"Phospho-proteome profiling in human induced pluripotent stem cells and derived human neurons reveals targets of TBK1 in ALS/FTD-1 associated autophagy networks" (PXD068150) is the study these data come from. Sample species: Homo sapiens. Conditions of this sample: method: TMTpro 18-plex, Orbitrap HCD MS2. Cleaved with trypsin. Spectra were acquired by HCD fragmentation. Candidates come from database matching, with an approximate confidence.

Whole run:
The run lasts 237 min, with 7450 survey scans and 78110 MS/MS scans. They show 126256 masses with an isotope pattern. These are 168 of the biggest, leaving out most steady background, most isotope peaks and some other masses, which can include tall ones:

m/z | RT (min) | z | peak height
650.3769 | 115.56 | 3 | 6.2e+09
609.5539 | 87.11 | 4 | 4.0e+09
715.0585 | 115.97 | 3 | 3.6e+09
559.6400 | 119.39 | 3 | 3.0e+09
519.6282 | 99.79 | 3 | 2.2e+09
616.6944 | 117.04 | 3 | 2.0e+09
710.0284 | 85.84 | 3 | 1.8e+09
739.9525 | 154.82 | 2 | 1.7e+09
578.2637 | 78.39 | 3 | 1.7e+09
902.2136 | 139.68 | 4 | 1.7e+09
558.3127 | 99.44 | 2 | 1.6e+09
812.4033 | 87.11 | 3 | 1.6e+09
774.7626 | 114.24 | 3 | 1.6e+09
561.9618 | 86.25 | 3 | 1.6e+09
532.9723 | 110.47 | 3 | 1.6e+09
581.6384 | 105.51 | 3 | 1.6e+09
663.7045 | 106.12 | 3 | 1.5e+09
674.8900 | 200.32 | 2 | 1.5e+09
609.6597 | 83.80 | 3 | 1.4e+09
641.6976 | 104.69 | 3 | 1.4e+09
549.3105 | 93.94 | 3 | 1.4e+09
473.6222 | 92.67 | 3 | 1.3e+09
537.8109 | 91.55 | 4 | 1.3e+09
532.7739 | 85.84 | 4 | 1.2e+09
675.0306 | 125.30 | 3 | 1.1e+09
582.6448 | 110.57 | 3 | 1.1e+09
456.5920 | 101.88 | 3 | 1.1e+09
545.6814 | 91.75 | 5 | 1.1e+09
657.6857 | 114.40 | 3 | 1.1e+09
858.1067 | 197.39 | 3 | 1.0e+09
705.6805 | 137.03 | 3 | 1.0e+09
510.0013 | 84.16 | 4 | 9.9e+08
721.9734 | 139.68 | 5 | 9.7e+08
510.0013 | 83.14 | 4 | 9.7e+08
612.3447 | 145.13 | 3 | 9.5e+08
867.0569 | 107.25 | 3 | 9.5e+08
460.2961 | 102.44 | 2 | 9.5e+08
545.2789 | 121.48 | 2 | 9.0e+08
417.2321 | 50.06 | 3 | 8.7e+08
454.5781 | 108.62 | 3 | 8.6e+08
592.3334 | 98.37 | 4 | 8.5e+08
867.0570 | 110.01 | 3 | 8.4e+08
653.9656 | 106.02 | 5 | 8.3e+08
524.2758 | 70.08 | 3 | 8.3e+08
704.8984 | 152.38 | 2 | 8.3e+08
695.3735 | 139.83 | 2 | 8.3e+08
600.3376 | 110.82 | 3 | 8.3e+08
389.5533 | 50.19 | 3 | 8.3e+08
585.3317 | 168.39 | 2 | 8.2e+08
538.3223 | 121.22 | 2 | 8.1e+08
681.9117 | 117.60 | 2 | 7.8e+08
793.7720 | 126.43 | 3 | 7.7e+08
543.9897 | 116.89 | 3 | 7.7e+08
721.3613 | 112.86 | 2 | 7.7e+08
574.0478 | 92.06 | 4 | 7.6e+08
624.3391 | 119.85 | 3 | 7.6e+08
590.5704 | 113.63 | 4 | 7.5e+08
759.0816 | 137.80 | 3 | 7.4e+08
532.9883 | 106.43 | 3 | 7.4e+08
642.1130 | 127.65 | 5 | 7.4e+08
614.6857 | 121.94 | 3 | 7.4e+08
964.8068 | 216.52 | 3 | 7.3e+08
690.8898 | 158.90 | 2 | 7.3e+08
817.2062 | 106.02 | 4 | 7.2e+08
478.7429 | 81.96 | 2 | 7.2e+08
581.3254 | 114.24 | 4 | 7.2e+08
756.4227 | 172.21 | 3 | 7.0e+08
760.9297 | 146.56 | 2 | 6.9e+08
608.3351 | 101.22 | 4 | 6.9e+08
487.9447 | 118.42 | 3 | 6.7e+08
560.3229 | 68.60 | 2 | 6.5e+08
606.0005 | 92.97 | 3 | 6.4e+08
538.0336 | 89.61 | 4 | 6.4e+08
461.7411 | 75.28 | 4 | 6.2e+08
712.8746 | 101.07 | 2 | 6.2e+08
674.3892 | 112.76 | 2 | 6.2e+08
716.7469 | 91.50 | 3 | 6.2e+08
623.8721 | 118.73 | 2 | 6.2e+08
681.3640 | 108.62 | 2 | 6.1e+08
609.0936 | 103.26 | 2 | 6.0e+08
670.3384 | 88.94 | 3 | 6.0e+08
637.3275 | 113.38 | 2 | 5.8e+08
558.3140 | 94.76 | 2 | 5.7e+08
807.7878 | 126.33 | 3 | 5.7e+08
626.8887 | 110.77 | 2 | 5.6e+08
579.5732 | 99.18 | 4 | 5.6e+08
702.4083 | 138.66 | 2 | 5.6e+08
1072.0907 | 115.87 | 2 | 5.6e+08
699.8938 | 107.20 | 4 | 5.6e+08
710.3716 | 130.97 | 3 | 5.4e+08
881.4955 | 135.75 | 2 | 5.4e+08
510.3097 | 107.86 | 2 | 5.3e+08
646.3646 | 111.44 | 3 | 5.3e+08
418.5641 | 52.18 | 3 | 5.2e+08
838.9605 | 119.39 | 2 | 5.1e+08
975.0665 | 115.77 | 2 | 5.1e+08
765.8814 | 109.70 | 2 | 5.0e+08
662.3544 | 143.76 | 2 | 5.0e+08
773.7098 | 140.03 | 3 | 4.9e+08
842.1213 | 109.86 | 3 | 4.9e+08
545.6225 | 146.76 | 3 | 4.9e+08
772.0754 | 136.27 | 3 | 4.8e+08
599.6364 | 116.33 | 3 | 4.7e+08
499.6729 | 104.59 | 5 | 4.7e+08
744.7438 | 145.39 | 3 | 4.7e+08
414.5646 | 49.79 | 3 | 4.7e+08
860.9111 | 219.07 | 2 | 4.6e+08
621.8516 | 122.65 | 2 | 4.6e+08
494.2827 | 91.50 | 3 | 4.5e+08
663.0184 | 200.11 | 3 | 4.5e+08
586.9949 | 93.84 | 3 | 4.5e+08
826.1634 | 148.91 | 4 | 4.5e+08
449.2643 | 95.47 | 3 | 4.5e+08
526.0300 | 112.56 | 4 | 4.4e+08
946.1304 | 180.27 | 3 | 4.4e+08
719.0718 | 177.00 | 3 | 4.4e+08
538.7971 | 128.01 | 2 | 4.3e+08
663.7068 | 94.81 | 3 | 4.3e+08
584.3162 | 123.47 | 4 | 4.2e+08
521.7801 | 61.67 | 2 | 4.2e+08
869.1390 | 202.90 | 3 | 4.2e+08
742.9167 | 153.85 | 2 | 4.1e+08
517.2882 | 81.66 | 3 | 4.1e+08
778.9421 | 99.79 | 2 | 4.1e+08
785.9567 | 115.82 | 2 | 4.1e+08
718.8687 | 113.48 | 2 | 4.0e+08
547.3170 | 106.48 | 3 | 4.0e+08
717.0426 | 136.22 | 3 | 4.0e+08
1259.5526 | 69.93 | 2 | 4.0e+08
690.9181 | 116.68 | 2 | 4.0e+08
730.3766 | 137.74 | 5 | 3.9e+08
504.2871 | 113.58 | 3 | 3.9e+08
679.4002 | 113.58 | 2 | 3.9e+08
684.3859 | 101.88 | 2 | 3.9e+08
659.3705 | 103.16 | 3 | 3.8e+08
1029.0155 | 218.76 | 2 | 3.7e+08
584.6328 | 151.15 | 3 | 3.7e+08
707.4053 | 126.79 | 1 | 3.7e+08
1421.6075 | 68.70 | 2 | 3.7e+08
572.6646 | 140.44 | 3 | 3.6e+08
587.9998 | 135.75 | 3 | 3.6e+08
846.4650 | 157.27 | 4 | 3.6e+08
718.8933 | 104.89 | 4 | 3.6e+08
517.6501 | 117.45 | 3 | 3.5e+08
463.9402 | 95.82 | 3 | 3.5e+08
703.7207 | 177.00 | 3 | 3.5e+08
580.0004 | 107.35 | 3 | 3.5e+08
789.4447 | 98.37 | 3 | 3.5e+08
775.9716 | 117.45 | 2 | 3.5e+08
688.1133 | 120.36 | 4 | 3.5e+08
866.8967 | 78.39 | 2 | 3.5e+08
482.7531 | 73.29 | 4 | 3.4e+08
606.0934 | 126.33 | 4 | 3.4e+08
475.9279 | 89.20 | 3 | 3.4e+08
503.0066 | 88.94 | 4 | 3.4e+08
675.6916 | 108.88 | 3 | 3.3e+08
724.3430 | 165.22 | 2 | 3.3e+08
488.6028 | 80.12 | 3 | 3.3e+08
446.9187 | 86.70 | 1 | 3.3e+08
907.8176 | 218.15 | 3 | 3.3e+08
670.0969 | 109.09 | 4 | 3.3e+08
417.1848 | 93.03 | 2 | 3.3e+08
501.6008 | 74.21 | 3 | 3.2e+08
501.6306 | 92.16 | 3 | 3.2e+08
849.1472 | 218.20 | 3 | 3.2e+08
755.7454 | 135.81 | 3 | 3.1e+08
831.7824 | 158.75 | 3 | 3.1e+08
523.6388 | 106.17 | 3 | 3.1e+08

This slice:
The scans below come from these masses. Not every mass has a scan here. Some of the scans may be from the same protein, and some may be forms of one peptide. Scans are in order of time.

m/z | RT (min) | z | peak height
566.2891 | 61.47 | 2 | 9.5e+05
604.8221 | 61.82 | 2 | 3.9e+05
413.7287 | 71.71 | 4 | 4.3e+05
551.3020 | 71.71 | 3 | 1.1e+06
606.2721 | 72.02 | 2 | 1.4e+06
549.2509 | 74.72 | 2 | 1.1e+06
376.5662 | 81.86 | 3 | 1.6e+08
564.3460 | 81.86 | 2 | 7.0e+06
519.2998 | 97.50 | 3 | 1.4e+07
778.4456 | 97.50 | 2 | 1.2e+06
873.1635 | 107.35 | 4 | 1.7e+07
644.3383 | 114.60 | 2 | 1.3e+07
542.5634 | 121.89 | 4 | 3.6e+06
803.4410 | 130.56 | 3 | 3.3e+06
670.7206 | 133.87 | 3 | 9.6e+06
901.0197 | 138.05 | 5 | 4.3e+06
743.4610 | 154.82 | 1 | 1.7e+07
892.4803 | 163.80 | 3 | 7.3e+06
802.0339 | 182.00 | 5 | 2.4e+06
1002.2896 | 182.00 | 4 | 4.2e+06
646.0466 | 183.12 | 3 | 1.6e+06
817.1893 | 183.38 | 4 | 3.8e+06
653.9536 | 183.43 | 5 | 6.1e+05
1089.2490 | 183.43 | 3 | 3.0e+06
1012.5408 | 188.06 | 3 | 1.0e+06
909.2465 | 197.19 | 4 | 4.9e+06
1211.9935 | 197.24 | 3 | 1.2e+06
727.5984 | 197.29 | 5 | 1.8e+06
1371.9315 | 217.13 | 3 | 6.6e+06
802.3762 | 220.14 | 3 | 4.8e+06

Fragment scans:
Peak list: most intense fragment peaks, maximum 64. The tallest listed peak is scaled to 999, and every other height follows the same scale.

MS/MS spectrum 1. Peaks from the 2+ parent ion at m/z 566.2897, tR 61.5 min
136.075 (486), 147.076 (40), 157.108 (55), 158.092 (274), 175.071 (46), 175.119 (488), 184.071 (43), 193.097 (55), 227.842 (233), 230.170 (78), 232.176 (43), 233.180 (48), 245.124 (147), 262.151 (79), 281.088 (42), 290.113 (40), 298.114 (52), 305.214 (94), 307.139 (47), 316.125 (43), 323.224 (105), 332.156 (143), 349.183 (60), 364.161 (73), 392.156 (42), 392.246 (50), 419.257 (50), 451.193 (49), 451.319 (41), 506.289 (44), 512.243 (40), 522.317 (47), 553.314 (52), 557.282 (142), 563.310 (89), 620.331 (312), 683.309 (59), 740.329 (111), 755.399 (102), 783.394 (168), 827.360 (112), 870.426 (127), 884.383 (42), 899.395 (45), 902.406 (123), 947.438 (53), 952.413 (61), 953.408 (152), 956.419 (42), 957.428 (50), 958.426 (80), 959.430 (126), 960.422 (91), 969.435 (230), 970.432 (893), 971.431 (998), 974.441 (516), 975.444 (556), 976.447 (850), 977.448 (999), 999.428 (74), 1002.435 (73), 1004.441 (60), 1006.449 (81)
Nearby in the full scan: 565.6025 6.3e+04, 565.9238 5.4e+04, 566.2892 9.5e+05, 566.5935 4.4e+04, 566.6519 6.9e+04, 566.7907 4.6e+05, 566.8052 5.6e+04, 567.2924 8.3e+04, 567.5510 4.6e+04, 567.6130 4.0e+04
Possible peptides: {"(+304.21)-SGGGGYSSR": "high, 99%"}
Peak labels:
Y immonium: 136.075
y1-H2O: 157.108
y1-NH3: 158.092
y1: 175.119
y2-NH3: 245.124
y2: 262.151
whole tag: 305.214
y3-NH3: 332.156
y3: 349.183
b1: 392.246
b3: 506.289
y4: 512.243
precursor-H2O++: 557.282
b4: 563.310
b5: 620.331
y7: 683.309
y8: 740.329
a6: 755.399
b6: 783.394
b7: 870.426

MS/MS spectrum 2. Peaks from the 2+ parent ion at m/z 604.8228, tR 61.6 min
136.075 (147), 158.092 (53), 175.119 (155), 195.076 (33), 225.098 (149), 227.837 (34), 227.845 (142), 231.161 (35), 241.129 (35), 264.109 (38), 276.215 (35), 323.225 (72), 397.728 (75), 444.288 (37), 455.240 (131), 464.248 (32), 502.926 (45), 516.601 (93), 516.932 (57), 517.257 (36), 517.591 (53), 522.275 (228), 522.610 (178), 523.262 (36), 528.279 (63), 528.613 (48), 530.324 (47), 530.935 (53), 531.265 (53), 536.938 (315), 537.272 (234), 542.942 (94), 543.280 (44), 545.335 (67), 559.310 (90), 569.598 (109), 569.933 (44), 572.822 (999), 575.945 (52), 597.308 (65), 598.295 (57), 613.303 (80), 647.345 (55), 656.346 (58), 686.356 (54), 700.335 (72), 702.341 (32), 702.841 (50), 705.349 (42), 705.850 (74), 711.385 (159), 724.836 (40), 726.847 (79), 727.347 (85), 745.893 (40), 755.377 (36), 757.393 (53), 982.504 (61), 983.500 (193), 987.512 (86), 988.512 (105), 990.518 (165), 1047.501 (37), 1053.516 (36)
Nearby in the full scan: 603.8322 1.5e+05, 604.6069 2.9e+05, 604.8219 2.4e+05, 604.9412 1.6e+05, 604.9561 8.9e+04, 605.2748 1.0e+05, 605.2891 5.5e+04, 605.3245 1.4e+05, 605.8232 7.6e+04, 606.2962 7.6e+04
Possible peptides: {"(+304.21)-M(+15.99)AAPSQQR": "medium, 70%"}
Peak labels:
y1-NH3: 158.092
y1: 175.119
b3-CH4SO: 530.324
precursor-CH4SO++: 572.822
y5-H2O: 597.308
y5-NH3: 598.295
y6: 686.356
y7: 757.393

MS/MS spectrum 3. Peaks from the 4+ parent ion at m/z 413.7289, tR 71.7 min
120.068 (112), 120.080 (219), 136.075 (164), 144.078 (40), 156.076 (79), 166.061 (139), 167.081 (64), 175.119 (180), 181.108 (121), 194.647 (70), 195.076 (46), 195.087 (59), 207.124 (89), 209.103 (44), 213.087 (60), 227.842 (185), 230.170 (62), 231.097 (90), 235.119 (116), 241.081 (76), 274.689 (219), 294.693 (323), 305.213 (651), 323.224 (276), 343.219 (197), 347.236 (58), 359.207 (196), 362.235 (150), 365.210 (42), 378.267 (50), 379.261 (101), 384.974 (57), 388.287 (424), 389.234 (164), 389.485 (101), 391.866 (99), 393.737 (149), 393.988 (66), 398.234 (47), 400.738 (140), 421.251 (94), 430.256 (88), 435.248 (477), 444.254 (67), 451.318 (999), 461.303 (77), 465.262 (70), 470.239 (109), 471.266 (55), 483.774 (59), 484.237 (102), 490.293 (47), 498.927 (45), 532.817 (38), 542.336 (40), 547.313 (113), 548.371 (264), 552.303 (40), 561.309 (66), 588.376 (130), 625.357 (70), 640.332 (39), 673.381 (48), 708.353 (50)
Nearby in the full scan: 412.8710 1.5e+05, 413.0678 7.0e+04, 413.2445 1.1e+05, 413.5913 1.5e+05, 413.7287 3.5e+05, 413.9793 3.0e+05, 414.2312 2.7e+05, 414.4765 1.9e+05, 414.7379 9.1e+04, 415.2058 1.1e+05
Possible peptides: {"(+304.21)-GQGPRS(+79.97)PHK(+304.21)": "high, 99%"}
Peak labels:
y2++: 294.693
whole tag: 305.213
y3++: 343.219
b1: 362.235
precursor-H3PO4++++: 389.234
precursor-H3PO4++++ 13C: 389.485
b5++: 400.738
b6-H3PO4++: 435.248
y1: 451.318
b7-H3PO4++: 483.774
b6++: 484.237
b2: 490.293
y7-H3PO4++: 532.817
b3: 547.313
b8-H3PO4++: 552.303
y2: 588.376

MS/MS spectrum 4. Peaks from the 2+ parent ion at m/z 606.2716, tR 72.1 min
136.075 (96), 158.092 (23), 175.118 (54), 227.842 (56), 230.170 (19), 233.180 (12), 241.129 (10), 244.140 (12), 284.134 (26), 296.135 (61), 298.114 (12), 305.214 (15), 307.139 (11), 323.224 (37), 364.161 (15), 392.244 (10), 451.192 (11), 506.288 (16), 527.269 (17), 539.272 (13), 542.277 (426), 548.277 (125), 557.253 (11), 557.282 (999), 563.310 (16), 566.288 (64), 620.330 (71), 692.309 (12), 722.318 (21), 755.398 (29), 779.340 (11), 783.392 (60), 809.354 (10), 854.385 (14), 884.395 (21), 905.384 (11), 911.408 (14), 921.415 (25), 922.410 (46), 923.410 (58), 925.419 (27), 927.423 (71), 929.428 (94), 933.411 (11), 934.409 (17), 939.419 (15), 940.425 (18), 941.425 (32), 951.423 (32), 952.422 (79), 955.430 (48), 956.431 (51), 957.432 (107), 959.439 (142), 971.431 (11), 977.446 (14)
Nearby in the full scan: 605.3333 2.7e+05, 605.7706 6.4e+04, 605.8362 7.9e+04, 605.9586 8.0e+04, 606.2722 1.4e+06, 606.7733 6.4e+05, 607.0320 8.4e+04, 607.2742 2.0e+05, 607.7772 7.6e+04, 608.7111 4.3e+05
Compared with scan 1, the neutral mass is about 79.96 Da heavier. Shared peaks include that scan's b1, b3, b4, b5, b6 and y1.
Possible peptides: {"(+304.21)-SGGGGYSS(+79.97)R": "fairly high, 90%", "(+304.21)-SGGGGYS(+79.97)SR": "very low, 10%"}
The fragments leave the site open.
Peak labels, assuming the first:
Y immonium: 136.075
y1-NH3: 158.092
y1: 175.118
y2-H3PO4: 244.140
whole tag: 305.214
b1: 392.244
b3: 506.288
precursor-H3PO4++: 557.282
b4: 563.310
b5: 620.330
y8-H3PO4: 722.318
a6: 755.398
b6: 783.392

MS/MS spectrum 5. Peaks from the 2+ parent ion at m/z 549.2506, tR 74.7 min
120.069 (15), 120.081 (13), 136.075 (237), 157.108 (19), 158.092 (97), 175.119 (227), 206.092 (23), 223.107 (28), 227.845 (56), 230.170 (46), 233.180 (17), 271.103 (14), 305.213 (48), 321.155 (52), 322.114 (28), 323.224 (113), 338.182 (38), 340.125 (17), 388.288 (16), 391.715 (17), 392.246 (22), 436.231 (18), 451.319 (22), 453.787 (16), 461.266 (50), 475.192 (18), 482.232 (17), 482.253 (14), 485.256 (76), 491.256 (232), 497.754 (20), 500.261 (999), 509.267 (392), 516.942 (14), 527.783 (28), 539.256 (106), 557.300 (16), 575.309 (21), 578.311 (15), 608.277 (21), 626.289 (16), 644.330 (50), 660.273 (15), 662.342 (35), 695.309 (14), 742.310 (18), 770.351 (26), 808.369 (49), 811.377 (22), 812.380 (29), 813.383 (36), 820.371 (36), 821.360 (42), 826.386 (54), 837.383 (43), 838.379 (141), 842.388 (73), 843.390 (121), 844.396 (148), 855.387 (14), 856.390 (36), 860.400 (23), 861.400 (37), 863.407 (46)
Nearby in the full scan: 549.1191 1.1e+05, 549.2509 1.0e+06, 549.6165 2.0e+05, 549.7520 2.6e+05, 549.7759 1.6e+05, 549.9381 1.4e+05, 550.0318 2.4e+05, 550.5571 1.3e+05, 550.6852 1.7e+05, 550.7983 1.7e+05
Possible peptides: {"(+304.21)-SS(+79.97)GGSYR": "fairly high, 85%", "(+304.21)-S(+79.97)SGGSYR": "very low, 15%"}
The fragments leave the site open.
Peak labels, assuming the first:
Y immonium: 136.075
y1-H2O: 157.108
y1-NH3: 158.092
y1: 175.119
whole tag: 305.213
y2-NH3: 321.155
y2: 338.182
b1: 392.246
b2-H3PO4: 461.266
y4: 482.232
precursor-H3PO4++: 500.261
y5: 539.256
b4-H3PO4: 575.309
y6-H3PO4: 608.277
b5-H3PO4: 662.342
b5-H2O: 742.310

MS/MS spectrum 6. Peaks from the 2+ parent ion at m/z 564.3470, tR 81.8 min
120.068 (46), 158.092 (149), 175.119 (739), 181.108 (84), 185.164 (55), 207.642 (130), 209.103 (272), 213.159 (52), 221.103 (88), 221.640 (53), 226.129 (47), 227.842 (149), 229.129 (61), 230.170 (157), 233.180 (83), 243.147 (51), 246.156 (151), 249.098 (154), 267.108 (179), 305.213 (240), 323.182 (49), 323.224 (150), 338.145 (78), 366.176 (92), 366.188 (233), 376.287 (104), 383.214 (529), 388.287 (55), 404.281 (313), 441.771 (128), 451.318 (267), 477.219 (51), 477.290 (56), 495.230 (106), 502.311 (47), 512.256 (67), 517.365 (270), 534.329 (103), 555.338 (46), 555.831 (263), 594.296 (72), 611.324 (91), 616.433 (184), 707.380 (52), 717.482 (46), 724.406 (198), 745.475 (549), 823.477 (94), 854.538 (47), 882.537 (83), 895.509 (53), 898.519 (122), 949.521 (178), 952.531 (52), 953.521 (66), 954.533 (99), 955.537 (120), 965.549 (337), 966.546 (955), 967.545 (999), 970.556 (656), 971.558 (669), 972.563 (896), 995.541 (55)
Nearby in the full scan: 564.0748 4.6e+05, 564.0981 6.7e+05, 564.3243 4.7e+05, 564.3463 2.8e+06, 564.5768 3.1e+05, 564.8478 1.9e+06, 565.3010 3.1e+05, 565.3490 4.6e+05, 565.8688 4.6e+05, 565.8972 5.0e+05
Possible peptides: {"(+304.21)-VIVEHAR": "high, 99%"}
Peak labels:
y1-NH3: 158.092
y1: 175.119
y2-NH3: 229.129
y2: 246.156
whole tag: 305.213
int(EHA): 338.145
int(VEH): 366.176
y3-NH3: 366.188
a1: 376.287
y3: 383.214
b1: 404.281
b5++: 441.771
b6++: 477.290
y4-NH3: 495.230
y4: 512.256
b2: 517.365
precursor-H2O++: 555.338
precursor-NH3++: 555.831
y5-NH3: 594.296
y5: 611.324
b3: 616.433
y6-NH3: 707.380
a4: 717.482
y6: 724.406
b4: 745.475
a5: 854.538
b5: 882.537

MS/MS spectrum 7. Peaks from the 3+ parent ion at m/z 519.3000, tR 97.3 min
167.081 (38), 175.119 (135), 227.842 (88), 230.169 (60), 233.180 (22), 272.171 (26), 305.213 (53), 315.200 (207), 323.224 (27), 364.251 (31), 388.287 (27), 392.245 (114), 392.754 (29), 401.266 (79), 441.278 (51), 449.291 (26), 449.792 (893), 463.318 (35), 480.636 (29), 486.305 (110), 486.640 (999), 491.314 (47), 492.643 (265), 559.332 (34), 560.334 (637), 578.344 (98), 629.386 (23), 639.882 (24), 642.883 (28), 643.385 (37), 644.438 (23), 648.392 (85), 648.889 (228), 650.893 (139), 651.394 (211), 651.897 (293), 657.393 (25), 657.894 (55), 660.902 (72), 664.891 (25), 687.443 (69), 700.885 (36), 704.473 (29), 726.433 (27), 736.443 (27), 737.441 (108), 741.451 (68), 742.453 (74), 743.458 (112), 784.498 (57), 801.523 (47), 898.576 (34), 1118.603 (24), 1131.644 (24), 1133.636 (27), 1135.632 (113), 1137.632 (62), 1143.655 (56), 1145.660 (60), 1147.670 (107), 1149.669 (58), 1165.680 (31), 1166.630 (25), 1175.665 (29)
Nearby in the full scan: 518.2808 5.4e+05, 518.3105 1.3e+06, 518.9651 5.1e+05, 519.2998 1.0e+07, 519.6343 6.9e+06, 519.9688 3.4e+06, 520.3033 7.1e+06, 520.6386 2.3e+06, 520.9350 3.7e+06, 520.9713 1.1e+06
Possible peptides: {"(+304.21)-SVS(+79.97)PPPK(+304.21)R": "high, 99%"}
Peak labels:
y1: 175.119
whole tag: 305.213
a1: 364.251
b1: 392.245
y4-NH3++: 392.754
y4++: 401.266
y5-NH3++: 441.278
y5++: 449.792
a2: 463.318
precursor-H3PO4+++: 486.640
b2: 491.314
b3-H3PO4: 560.334
b4-H3PO4: 657.393
y3-NH3: 687.443
y3: 704.473
y4-NH3: 784.498
y4: 801.523
y5: 898.576

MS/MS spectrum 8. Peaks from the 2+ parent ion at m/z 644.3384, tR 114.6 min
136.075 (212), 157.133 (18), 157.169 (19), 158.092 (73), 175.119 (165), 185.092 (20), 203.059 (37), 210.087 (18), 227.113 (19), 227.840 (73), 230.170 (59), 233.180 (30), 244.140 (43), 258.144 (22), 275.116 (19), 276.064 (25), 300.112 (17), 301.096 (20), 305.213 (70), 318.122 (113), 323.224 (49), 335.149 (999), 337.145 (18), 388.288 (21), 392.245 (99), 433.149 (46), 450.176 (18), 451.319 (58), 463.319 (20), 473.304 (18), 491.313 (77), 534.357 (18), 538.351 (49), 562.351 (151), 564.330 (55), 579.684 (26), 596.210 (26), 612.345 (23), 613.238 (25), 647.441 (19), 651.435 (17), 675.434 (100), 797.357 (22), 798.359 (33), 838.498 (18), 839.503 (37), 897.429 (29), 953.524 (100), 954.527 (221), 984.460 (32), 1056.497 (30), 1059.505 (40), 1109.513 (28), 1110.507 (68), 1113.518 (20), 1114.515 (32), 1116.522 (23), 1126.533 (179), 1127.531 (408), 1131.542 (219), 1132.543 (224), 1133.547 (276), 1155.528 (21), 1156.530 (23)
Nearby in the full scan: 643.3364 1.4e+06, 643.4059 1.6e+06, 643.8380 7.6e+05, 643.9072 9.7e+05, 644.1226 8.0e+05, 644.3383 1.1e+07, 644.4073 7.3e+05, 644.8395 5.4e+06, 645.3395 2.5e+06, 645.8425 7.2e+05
Possible peptides: {"(+304.21)-SVALYDC(+57.02)R": "high, 99%"}
Peak labels:
Y immonium: 136.075
y1-NH3: 158.092
y1: 175.119
int(DC(+57.02)): 276.064
whole tag: 305.213
y2-NH3: 318.122
y2: 335.149
b1: 392.245
y3-NH3: 433.149
y3: 450.176
a2: 463.319
b2-H2O: 473.304
b2: 491.313
a3: 534.357
b3: 562.351
y4-NH3: 596.210
y4: 613.238
a4: 647.441
b4: 675.434
y6: 797.357
b5: 838.498
b6: 953.524

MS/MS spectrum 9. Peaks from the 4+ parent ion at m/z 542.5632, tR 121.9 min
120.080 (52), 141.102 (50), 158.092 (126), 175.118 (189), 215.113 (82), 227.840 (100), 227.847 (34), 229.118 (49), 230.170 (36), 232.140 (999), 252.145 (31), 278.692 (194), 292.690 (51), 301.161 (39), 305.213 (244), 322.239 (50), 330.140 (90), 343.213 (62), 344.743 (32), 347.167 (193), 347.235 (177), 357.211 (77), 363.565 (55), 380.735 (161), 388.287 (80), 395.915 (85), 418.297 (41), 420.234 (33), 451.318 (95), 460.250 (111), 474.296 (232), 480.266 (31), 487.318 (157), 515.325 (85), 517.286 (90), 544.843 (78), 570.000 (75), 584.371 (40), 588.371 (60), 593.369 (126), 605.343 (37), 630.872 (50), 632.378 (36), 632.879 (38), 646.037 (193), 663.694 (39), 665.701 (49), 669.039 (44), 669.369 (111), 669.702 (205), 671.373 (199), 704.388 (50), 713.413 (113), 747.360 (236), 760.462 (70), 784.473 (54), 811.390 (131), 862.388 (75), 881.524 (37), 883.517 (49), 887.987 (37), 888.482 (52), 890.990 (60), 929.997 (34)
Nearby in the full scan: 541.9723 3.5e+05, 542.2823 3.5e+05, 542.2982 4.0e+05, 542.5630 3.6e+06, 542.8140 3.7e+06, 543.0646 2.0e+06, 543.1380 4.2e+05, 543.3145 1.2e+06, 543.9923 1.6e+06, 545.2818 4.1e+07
Possible peptides: {"(+304.21)-RALDK(+304.21)LDGTEIN(+0.98)GR": "high, 99%"}
Peak labels:
y1-NH3: 158.092
y1: 175.118
y2-NH3: 215.113
int(LD): 229.118
y2: 232.140
whole tag: 305.213
y3-NH3: 330.140
y3: 347.167
b4++: 380.735
y4: 460.250
b7+++: 474.296
b2-NH3: 515.325
b10+++: 570.000
b5-NH3++: 588.371
b12+++: 646.037
y10++: 704.388
y7: 747.360
b4: 760.462
y8: 862.388

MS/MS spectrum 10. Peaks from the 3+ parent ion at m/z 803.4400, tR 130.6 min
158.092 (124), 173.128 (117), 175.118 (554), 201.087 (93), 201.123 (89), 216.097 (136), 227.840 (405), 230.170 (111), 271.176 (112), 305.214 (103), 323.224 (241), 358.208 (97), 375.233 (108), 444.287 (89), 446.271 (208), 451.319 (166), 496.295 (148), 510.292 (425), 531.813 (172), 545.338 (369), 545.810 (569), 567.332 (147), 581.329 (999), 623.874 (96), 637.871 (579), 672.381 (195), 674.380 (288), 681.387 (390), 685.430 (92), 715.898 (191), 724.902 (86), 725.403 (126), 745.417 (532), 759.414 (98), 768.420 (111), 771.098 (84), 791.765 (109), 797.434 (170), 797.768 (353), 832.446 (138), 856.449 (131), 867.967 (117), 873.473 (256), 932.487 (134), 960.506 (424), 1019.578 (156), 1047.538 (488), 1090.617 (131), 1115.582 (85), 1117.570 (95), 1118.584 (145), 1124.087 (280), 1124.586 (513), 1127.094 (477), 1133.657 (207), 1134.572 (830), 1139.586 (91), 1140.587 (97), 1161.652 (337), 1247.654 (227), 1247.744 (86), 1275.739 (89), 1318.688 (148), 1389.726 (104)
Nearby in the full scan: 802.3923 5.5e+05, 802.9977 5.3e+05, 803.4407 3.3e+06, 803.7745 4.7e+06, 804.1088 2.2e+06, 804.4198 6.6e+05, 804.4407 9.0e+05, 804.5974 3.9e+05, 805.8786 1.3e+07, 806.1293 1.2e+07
Possible peptides: {"(+304.21)-RLQTSEAALSSSQAEVASLR": "high, 99%"}
Peak labels:
y1-NH3: 158.092
int(LS-CO): 173.128
y1: 175.118
int(EA): 201.087
int(LS): 201.123
int(SQ): 216.097
y2-NH3: 271.176
whole tag: 305.214
y3-NH3: 358.208
y3: 375.233
y4: 446.271
b6++: 510.292
y5: 545.338
b7++: 545.810
b8++: 581.329
b9++: 637.871
b10-H2O++: 672.381
y6: 674.380
b10++: 681.387
b3-NH3: 685.430
b11-H2O++: 715.898
b11++: 724.902
b11++ 13C: 725.403
y7: 745.417
b12-H2O++: 759.414
b12++: 768.420
precursor-H2O+++: 797.434
precursor-NH3+++: 797.768
b13++: 832.446
y8-NH3: 856.449
b14++: 867.967
y8: 873.473
b15++: 932.487
y9: 960.506
b6: 1019.578
y10: 1047.538
b7: 1090.617
a8: 1133.657
y11: 1134.572
b8: 1161.652
y12: 1247.654
y13: 1318.688
y14: 1389.726

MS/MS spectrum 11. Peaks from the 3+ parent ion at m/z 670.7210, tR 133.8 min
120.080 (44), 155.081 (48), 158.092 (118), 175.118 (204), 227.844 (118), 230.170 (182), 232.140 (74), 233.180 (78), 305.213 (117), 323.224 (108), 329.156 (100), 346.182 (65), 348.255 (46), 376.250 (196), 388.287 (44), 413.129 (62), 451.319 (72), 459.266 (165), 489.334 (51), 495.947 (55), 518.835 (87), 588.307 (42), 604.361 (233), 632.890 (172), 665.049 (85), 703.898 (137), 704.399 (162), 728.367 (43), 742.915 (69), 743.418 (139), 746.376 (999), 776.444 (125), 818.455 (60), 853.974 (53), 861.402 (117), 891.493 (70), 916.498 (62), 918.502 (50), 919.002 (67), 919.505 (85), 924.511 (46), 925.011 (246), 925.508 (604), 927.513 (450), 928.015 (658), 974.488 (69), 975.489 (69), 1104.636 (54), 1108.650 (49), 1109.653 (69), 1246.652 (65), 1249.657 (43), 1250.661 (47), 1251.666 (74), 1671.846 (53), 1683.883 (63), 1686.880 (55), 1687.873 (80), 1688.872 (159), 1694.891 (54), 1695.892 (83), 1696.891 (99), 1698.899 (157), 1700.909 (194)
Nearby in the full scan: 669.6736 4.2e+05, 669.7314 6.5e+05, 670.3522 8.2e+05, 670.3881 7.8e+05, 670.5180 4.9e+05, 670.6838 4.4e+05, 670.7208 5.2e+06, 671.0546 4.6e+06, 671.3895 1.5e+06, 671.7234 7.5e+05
Possible peptides: {"(+304.21)-ALDK(+304.21)LDGTEINGR": "high, 99%"}
Peak labels:
y1-NH3: 158.092
y1: 175.118
y2: 232.140
whole tag: 305.213
y3-NH3: 329.156
y3: 346.182
a1: 348.255
b1: 376.250
y4: 459.266
b2: 489.334
b4++: 518.835
y5: 588.307
b3: 604.361
b6++: 632.890
precursor-NH3+++: 665.049
y10++: 703.898
y10++ 13C: 704.399
y7-H2O: 728.367
y7: 746.376
b9++: 776.444
y8: 861.402
y9: 974.488
y9 13C: 975.489

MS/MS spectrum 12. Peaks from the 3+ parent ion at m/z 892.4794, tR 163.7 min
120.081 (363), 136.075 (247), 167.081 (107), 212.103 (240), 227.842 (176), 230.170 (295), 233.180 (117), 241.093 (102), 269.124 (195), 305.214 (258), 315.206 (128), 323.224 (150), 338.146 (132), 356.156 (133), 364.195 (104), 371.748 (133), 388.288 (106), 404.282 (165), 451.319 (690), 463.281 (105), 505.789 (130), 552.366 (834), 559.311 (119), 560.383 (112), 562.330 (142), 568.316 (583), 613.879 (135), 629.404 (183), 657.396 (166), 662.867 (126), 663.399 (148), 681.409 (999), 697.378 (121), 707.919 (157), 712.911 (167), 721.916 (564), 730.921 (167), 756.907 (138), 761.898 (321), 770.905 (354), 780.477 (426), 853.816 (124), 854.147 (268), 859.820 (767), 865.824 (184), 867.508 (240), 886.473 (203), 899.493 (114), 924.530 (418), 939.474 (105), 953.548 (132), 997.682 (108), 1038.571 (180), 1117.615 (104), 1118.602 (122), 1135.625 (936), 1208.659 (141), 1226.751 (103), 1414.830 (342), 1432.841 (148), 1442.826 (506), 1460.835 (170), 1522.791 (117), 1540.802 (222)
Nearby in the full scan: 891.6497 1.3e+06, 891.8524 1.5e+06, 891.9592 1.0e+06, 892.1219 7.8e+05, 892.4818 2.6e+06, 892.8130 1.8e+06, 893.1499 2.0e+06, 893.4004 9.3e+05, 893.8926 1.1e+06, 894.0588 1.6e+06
Possible peptides: {"(+304.21)-VRS(+79.97)LLGLSNSEPNGSVETK(+304.21)": "high, 99%"}
Peak labels:
int(PN): 212.103
int(PNG): 269.124
whole tag: 305.214
b3-H3PO4++: 315.206
int(PNGS): 356.156
b3++: 364.195
b4-H3PO4++: 371.748
b1: 404.282
y1: 451.319
b6++: 505.789
y2: 552.366
y8-H2O++: 559.311
b2: 560.383
b7++: 562.330
y8++: 568.316
b9-H3PO4++: 613.879
b3-H3PO4: 629.404
b10-H3PO4++: 657.396
b9++: 662.867
y3-H2O: 663.399
y3: 681.409
b10-H2O++: 697.378
b11-H3PO4++: 721.916
b11-H2O++: 761.898
b11++: 770.905
y4: 780.477
precursor-H3PO4+++: 859.820
y5: 867.508
precursor-H2O+++: 886.473
b15-H3PO4++: 899.493
y6: 924.530
b15-H2O++: 939.474
b5: 953.548
y7: 1038.571
y8-H2O: 1117.615
y8-NH3: 1118.602
y8: 1135.625
b9-H3PO4: 1226.751
b11-H3PO4: 1442.826
b11-H2O: 1522.791
b11: 1540.802

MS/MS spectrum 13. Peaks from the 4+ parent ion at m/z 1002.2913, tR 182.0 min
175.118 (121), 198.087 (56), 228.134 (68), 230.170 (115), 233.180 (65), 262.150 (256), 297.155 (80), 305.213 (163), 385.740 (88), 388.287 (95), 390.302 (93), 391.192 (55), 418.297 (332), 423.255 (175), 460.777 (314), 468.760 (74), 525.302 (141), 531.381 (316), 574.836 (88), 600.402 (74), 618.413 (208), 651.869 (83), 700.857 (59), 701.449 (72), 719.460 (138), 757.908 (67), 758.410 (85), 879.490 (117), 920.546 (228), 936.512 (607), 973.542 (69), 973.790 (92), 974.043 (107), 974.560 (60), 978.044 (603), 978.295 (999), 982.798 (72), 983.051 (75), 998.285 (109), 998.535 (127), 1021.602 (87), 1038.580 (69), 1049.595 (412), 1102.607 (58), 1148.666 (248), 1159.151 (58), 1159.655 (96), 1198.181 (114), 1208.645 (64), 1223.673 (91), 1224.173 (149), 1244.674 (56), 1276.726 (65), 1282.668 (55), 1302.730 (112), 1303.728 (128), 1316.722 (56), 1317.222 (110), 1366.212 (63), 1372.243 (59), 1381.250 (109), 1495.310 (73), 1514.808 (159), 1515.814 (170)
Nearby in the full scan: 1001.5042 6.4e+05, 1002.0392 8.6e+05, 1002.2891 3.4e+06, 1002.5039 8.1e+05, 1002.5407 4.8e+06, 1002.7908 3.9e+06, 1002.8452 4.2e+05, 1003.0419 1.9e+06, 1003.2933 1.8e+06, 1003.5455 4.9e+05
Possible peptides: {"(+304.21)-LLSTC(+57.02)GLVQSVELQEK(+304.21)PDLAES(+79.97)PK(+304.21)ESR": "high, 99%"}
Peak labels:
y1: 175.118
int(VQ): 228.134
y2: 262.150
whole tag: 305.213
a1: 390.302
y3: 391.192
b1: 418.297
y5++: 460.777
b2: 531.381
b3-H2O: 600.402
b3: 618.413
y9-H3PO4++: 651.869
y9++: 700.857
b4-H2O: 701.449
b4: 719.460
y11-H3PO4++: 757.908
y11-H3PO4++ 13C: 758.410
b5: 879.490
y5: 920.546
b6: 936.512
a7: 1021.602
y13-H3PO4++: 1038.580
b7: 1049.595
y14-H3PO4++: 1102.607
b8: 1148.666
y15-H3PO4++: 1159.151
y15-H3PO4++ 13C: 1159.655
y16-H3PO4++: 1223.673
y16-H3PO4++ 13C: 1224.173
b9: 1276.726
y9-H3PO4: 1302.730
b18++: 1303.728
y18-H3PO4++: 1316.722
y18-H3PO4++ 13C: 1317.222
y11-H3PO4: 1514.808
y11-H3PO4 13C: 1515.814

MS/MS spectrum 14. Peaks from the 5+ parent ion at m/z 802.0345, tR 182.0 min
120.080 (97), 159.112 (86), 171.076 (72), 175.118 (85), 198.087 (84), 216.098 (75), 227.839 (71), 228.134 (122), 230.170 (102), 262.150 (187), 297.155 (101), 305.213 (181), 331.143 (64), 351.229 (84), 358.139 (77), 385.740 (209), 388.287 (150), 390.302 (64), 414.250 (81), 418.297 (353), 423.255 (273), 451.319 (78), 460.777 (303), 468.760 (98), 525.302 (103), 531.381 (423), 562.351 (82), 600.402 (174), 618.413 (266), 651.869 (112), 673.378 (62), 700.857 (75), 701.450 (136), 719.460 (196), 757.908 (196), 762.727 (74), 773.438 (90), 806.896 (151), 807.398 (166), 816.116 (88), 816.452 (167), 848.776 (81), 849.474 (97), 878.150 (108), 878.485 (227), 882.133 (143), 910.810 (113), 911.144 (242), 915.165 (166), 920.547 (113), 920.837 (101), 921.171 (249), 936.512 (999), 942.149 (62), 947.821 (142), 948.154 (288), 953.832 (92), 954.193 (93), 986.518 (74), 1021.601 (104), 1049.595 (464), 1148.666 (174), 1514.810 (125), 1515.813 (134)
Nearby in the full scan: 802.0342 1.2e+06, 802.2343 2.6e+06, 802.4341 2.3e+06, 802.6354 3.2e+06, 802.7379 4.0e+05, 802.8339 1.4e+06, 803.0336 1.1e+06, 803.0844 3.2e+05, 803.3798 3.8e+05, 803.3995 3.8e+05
Same neutral mass as scan 13, at another charge and at about the same time. Shared peaks include that scan's b6, b7, b8, y1, y2, y5, y5++ and y9++.
Possible peptides: {"(+304.21)-LLSTC(+57.02)GLVQSVELQEK(+304.21)PDLAES(+79.97)PK(+304.21)ESR": "high, 99%"}
Peak labels:
y1: 175.118
int(QS-H2O): 198.087
int(QS): 216.098
int(VQ): 228.134
y2: 262.150
whole tag: 305.213
int(C(+57.02)GL): 331.143
a1: 390.302
b1: 418.297
y5++: 460.777
b2: 531.381
int(EK(+304.21)): 562.351
b3-H2O: 600.402
b3: 618.413
y9-H3PO4++: 651.869
y9++: 700.857
b4-H2O: 701.450
b4: 719.460
y11-H3PO4++: 757.908
y11++: 806.896
y11++ 13C: 807.398
y16+++: 848.776
y18+++: 910.810
y18+++ 13C: 911.144
y5: 920.547
b6: 936.512
y20+++: 986.518
a7: 1021.601
b7: 1049.595
b8: 1148.666
y11-H3PO4: 1514.810
y11-H3PO4 13C: 1515.813

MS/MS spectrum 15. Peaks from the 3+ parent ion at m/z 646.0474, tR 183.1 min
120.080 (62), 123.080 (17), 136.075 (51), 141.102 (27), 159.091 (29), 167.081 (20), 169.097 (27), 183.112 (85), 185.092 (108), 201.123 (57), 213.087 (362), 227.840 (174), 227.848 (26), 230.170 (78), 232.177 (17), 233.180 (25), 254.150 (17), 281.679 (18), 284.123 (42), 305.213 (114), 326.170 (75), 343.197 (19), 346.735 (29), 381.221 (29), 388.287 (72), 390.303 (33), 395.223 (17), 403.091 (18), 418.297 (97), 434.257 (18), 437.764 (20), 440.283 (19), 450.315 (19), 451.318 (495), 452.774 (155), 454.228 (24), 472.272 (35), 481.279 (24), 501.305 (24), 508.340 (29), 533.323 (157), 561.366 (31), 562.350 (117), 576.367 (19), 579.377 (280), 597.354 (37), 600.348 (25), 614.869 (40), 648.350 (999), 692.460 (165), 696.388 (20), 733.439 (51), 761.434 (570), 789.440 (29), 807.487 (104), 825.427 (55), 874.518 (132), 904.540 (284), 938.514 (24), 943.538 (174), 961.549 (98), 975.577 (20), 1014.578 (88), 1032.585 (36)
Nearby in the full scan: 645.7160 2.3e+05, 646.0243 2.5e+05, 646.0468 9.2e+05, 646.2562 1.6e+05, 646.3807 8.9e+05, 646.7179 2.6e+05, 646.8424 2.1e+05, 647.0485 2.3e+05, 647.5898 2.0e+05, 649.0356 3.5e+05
Possible peptides: {"(+304.21)-IDDILSAPDLQK(+304.21)": "high, 99%"}
Peak labels:
int(AP-CO): 141.102
int(AP): 169.097
int(LS-H2O): 183.112
int(PD-CO): 185.092
int(LS): 201.123
int(PD): 213.087
y2-NH3++: 281.679
int(APD): 284.123
whole tag: 305.213
int(PDL): 326.170
y3++: 346.735
a1: 390.303
b1: 418.297
y1: 451.318
y5++: 452.774
int(PDLQ): 454.228
b2: 533.323
y2-H2O: 561.366
y2-NH3: 562.350
y2: 579.377
b3: 648.350
y3: 692.460
a4: 733.439
b4: 761.434
y4: 807.487
b5: 874.518
y5: 904.540
b6-H2O: 943.538
b6: 961.549
y6: 975.577
b7-H2O: 1014.578
b7: 1032.585

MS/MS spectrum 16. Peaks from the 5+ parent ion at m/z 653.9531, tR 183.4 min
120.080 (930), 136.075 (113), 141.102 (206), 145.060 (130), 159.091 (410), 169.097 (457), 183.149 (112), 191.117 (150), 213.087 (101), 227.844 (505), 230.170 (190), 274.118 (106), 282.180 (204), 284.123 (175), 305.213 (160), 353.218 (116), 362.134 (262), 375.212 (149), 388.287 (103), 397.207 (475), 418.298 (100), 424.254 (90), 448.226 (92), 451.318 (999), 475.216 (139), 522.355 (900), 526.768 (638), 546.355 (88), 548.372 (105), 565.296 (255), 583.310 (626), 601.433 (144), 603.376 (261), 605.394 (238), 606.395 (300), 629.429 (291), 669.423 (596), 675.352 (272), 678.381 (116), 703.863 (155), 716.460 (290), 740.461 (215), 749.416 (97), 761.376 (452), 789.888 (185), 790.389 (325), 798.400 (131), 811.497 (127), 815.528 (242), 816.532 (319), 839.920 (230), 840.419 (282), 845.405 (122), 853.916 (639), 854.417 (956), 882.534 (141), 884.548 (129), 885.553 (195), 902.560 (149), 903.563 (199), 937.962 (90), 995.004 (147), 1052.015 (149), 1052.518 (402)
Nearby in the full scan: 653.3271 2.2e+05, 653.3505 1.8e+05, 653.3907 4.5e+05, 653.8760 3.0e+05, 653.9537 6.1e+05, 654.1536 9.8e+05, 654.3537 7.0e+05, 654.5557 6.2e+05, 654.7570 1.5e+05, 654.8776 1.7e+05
Possible peptides: {"(+304.21)-DYTRPDLPSGDGQPALDPAIAAAFAK(+304.21)": "high, 99%"}
Peak labels:
F immonium: 120.080
Y immonium: 136.075
int(PA-CO): 141.102
int(SG): 145.060
int(PA): 169.097
int(PD): 213.087
int(PAL): 282.180
int(DPA): 284.123
whole tag: 305.213
int(PAIA): 353.218
int(PALD): 397.207
int(PAIAA): 424.254
y1: 451.318
y2: 522.355
b6++: 526.768
b2-H2O: 565.296
y3: 669.423
b9++: 675.352
b10++: 703.863
y4: 740.461
b11++: 761.376
b12++: 789.888
b12++ 13C: 790.389
y5: 811.497
b13-NH3++: 845.405
b13++: 853.916
b13++ 13C: 854.417
y6: 882.534
b15++: 937.962
b17++: 1052.015

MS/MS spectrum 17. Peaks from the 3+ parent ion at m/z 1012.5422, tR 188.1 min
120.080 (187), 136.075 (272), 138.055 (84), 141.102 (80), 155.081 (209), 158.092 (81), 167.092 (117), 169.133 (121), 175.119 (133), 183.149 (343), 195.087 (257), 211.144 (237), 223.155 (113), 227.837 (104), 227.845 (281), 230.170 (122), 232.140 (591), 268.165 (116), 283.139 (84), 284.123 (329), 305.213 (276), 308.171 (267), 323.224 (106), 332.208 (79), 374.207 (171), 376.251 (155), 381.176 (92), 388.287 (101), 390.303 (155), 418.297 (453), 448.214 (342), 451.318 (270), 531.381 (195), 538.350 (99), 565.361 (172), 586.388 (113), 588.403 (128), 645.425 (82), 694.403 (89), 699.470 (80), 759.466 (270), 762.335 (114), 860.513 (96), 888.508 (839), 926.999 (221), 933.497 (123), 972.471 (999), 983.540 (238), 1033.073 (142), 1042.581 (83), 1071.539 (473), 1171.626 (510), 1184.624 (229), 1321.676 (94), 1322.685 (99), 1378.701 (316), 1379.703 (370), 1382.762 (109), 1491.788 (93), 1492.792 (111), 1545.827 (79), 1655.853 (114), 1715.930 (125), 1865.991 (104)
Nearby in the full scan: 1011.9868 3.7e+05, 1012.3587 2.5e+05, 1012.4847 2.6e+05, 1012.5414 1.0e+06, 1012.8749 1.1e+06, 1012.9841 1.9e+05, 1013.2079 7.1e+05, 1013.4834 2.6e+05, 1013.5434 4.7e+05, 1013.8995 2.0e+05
Possible peptides: {"(+304.21)-ILGGNEPGEPIYIGHIVPLGAADTDGR": "high, 99%"}
Peak labels:
Y immonium: 136.075
int(PG): 155.081
y1-NH3: 158.092
int(GH-CO): 167.092
y1: 175.119
int(PI-CO): 183.149
int(GH): 195.087
int(PI): 211.144
y2: 232.140
int(PLG): 268.165
int(EPG): 284.123
whole tag: 305.213
int(IGH): 308.171
int(PIY): 374.207
int(PGEP): 381.176
a1: 390.303
b1: 418.297
y4: 448.214
b2: 531.381
b3: 588.403
b4: 645.425
b5: 759.466
y8: 762.335
a6: 860.513
b6: 888.508
y10: 972.471
b8: 1042.581
y11: 1071.539
b9: 1171.626
y12: 1184.624
y13: 1321.676
y13 13C: 1322.685
y14: 1378.701
y14 13C: 1379.703
y15: 1491.788
y15 13C: 1492.792

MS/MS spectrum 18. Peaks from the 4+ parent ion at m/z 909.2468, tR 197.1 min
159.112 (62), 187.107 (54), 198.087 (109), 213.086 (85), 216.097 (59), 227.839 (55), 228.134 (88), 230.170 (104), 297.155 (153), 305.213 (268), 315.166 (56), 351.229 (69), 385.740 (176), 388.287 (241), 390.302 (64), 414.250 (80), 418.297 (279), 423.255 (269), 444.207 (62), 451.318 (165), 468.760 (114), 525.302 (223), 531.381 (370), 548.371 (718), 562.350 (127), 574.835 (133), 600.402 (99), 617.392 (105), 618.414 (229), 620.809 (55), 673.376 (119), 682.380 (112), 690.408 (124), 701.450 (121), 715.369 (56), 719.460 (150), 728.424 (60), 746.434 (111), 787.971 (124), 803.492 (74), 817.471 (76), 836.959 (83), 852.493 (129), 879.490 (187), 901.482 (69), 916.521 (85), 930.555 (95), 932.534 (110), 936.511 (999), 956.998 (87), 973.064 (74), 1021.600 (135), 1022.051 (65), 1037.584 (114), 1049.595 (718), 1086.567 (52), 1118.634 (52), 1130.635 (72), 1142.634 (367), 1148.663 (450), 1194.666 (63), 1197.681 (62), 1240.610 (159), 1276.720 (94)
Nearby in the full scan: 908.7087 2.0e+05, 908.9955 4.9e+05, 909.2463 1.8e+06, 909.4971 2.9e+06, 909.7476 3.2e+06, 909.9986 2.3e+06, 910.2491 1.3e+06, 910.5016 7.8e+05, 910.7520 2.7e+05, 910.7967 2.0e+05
Relative to scan 13, this peptide measures about 372.18 Da lighter. Shared peaks include that scan's b2, b3, b4, b5, b6, b7, b8 and b9. Shifted by that mass: scan 13's y5 to 548.371 (y2 here).
Possible peptides: {"(+304.21)-LLSTC(+57.02)GLVQSVELQEK(+304.21)PDLAES(+79.97)PK(+304.21)": "high, 99%"}
Peak labels:
int(SV-CO): 159.112
int(SV): 187.107
int(QS-H2O): 198.087
int(PD): 213.086
int(QS): 216.097
int(VQ): 228.134
int(VQS-H2O): 297.155
whole tag: 305.213
int(VQS): 315.166
a1: 390.302
b1: 418.297
int(QSVE): 444.207
y1: 451.318
b2: 531.381
y2: 548.371
int(EK(+304.21)): 562.350
b3-H2O: 600.402
y3-H3PO4: 617.392
b3: 618.414
y8++: 620.809
int(QEK(+304.21)): 690.408
b4-H2O: 701.450
y3: 715.369
b4: 719.460
y4-H3PO4: 746.434
y9-H3PO4++: 787.971
int(LQEK(+304.21)): 803.492
y5-H3PO4: 817.471
y9++: 836.959
y10-H3PO4++: 852.493
b5: 879.490
y10++: 901.482
y11-H3PO4++: 916.521
y6-H3PO4: 930.555
b6: 936.511
y11-NH3++: 956.998
y12-H3PO4++: 973.064
a7: 1021.600
y12++: 1022.051
y13-H3PO4++: 1037.584
b7: 1049.595
y13++: 1086.567
y8-H3PO4: 1142.634
b8: 1148.663
y16-H3PO4++: 1194.666
b16++: 1197.681
y8: 1240.610
b9: 1276.720

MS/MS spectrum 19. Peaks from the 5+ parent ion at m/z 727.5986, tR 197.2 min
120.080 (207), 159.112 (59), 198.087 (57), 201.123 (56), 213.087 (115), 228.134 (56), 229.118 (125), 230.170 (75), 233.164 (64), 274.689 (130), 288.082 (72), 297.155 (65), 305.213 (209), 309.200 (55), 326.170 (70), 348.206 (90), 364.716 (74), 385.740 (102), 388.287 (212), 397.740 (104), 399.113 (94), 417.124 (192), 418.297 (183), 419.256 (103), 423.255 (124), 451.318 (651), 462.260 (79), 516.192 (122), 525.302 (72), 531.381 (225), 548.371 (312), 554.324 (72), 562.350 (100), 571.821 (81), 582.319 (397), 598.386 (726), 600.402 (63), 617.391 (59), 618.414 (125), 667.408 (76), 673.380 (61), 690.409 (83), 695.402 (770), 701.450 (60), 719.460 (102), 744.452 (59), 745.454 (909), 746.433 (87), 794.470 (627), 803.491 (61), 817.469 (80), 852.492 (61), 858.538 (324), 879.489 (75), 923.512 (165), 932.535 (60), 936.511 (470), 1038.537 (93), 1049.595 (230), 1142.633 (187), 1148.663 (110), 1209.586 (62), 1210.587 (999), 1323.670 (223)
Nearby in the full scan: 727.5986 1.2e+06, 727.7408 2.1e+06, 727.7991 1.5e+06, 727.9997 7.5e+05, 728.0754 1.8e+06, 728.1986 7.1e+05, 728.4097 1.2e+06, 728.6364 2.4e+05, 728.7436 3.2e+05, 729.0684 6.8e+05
The same neutral mass as scan 18, in a different charge state and at about the same time. Shared peaks include that scan's b3, b4, b5, b6, b7, b8, y1 and y2.
Possible peptides: {"(+304.21)-LLSTC(+57.02)GLVQSVELQEK(+304.21)PDLAES(+79.97)PK(+304.21)": "high, 99%"}
Peak labels:
y2++: 274.689
whole tag: 305.213
y3-H3PO4++: 309.200
int(PDL): 326.170
b1: 418.297
y1: 451.318
b2: 531.381
y2: 548.371
y8-H3PO4++: 571.821
b3-H2O: 600.402
y3-H3PO4: 617.391
b3: 618.414
int(QEK(+304.21)): 690.409
b4-H2O: 701.450
b4: 719.460
y4-H3PO4: 746.433
int(LQEK(+304.21)): 803.491
y5-H3PO4: 817.469
y10-H3PO4++: 852.492
b5: 879.489
b6: 936.511
b7: 1049.595
y8-H3PO4: 1142.633
b8: 1148.663
Another precursor seems to contribute: (+304.21)-NYIVEDGDIIFFK(+304.21) (3+, m/z 727.74): b2 582.319, y2 598.386, b3 695.402, y3 745.454, b4 794.470, y4 858.538, b5 923.512, b6 1038.537, b8 1210.587, b9 1323.670

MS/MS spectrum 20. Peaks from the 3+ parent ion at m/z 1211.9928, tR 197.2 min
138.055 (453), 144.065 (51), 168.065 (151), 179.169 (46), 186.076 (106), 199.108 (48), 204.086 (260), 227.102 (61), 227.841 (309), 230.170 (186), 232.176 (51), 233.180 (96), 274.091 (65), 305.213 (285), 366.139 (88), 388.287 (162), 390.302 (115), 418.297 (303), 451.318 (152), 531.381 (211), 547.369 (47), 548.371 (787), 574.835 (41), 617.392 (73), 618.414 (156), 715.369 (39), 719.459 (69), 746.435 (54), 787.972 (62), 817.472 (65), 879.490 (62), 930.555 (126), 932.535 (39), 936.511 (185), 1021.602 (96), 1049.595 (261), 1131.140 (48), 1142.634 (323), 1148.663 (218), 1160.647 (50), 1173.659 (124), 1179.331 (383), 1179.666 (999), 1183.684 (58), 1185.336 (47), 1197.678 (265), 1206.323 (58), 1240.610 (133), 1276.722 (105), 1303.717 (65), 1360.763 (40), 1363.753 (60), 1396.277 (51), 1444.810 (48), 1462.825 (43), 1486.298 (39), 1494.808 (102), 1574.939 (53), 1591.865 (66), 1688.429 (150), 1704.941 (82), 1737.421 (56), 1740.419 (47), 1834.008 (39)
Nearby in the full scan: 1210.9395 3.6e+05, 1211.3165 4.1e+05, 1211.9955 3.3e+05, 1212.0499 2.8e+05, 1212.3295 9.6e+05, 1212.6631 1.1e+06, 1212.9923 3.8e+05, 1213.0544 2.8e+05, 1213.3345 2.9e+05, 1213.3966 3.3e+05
Same neutral mass as scan 19, at another charge and at about the same time. The peaks in common include that scan's b3, b4, b5, b6, b7, b8, y1 and y2.
Possible peptides: {"(+304.21)-LLSTC(+57.02)GLVQSVELQEK(+304.21)PDLAES(+79.97)PK(+304.21)": "high, 99%"}
Peak labels:
whole tag: 305.213
a1: 390.302
b1: 418.297
y1: 451.318
b2: 531.381
y2: 548.371
y3-H3PO4: 617.392
b3: 618.414
y3: 715.369
b4: 719.459
y4-H3PO4: 746.435
y9-H3PO4++: 787.972
y5-H3PO4: 817.472
b5: 879.490
y6-H3PO4: 930.555
b6: 936.511
a7: 1021.602
b7: 1049.595
y8-H3PO4: 1142.634
b8: 1148.663
precursor-H3PO4+++: 1179.331
precursor-H3PO4+++ 13C: 1179.666
b16++: 1197.678
precursor-NH3+++: 1206.323
y8: 1240.610
b9: 1276.722
b18++: 1303.717
b10: 1363.753
b11-H2O: 1444.810
b11: 1462.825
b22-H3PO4++: 1494.808
y9-H3PO4: 1574.939
b12: 1591.865
b13: 1704.941

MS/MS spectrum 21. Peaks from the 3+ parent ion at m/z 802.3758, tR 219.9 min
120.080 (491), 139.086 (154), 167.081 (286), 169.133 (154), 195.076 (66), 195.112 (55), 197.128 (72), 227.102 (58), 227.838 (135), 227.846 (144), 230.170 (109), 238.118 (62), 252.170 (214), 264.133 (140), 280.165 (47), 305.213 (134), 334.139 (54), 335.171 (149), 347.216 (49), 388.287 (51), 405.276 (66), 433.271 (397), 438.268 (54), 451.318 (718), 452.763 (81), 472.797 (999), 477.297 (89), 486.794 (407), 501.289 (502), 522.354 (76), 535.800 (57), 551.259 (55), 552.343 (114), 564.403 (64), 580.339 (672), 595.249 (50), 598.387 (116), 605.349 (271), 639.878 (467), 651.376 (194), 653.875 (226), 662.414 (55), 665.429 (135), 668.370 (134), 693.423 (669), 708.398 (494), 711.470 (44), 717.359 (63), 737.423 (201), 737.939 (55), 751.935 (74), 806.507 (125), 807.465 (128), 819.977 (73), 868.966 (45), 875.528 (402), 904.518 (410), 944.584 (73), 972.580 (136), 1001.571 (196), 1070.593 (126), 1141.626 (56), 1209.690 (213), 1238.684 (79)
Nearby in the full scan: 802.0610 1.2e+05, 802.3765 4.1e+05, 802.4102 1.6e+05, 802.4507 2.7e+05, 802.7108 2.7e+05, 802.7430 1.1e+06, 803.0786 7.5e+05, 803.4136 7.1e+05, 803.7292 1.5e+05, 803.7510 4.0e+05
Possible peptides: unassigned

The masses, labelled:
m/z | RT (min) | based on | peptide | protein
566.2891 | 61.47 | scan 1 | (+304.21)-SGGGGYSSR | SRSF6
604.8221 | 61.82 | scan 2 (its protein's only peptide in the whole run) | (+304.21)-M(+15.99)AAPSQQR (uncertain) | CIAO3, if the peptide is right (rests on one peptide)
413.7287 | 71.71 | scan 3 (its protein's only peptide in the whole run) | (+304.21)-GQGPRS(+79.97)PHK(+304.21) | NOP9 (rests on one peptide)
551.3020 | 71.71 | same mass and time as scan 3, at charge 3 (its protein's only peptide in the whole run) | (+304.21)-GQGPRS(+79.97)PHK(+304.21) | NOP9 (rests on one peptide)
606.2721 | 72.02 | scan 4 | (+304.21)-SGGGGYSS(+79.97)R (site uncertain) | SRSF6
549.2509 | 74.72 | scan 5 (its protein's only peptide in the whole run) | (+304.21)-SS(+79.97)GGSYR (site uncertain) | CIRBP (rests on one peptide)
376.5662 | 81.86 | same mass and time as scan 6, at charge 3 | (+304.21)-VIVEHAR | SRSF6 (or a close relative)
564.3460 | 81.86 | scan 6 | (+304.21)-VIVEHAR | SRSF6 (or a close relative)
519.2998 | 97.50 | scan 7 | (+304.21)-SVS(+79.97)PPPK(+304.21)R | SRSF6
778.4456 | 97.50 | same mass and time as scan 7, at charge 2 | (+304.21)-SVS(+79.97)PPPK(+304.21)R | SRSF6
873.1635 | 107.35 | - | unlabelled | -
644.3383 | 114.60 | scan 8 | (+304.21)-SVALYDC(+57.02)R | PWP1
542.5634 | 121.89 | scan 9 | (+304.21)-RALDK(+304.21)LDGTEIN(+0.98)GR | SRSF6
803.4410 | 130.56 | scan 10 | (+304.21)-RLQTSEAALSSSQAEVASLR | KIFC1
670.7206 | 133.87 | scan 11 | (+304.21)-ALDK(+304.21)LDGTEINGR | SRSF6
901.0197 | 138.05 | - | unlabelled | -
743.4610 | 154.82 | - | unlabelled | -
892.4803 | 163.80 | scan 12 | (+304.21)-VRS(+79.97)LLGLSNSEPNGSVETK(+304.21) | STRN3
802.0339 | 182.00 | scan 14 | (+304.21)-LLSTC(+57.02)GLVQSVELQEK(+304.21)PDLAES(+79.97)PK(+304.21)ESR | RRP7A
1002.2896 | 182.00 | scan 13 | (+304.21)-LLSTC(+57.02)GLVQSVELQEK(+304.21)PDLAES(+79.97)PK(+304.21)ESR | RRP7A
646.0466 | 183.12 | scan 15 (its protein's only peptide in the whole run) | (+304.21)-IDDILSAPDLQK(+304.21) | ARMCX1 (rests on one peptide)
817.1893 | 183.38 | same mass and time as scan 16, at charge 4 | (+304.21)-DYTRPDLPSGDGQPALDPAIAAAFAK(+304.21) | PTBP2
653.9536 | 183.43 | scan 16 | (+304.21)-DYTRPDLPSGDGQPALDPAIAAAFAK(+304.21) | PTBP2
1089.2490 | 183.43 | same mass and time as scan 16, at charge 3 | (+304.21)-DYTRPDLPSGDGQPALDPAIAAAFAK(+304.21) | PTBP2
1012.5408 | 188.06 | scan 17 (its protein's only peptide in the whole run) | (+304.21)-ILGGNEPGEPIYIGHIVPLGAADTDGR | MAGI1 (rests on one peptide)
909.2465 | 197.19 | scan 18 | (+304.21)-LLSTC(+57.02)GLVQSVELQEK(+304.21)PDLAES(+79.97)PK(+304.21) | RRP7A
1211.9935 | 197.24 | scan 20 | (+304.21)-LLSTC(+57.02)GLVQSVELQEK(+304.21)PDLAES(+79.97)PK(+304.21) | RRP7A
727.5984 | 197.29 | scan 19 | (+304.21)-LLSTC(+57.02)GLVQSVELQEK(+304.21)PDLAES(+79.97)PK(+304.21) | RRP7A
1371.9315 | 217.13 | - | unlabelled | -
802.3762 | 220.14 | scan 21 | unlabelled | -

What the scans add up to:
- Scans 1, 4, 6, 7, 9 and 11: 5 peptides of Serine/arginine-rich splicing factor 6 (SRSF6, Q13247). These scans cover residues 65-71, 86-94, 161-174 and 314-321 of its 344 residues. 1 of the peptides could also come from a close relative.
- Scans 13, 14, 18, 19 and 20: 2 peptides of Ribosomal RNA-processing protein 7 homolog A (RRP7A, Q9Y3A4). These scans cover residues 78-104 of its 280 residues.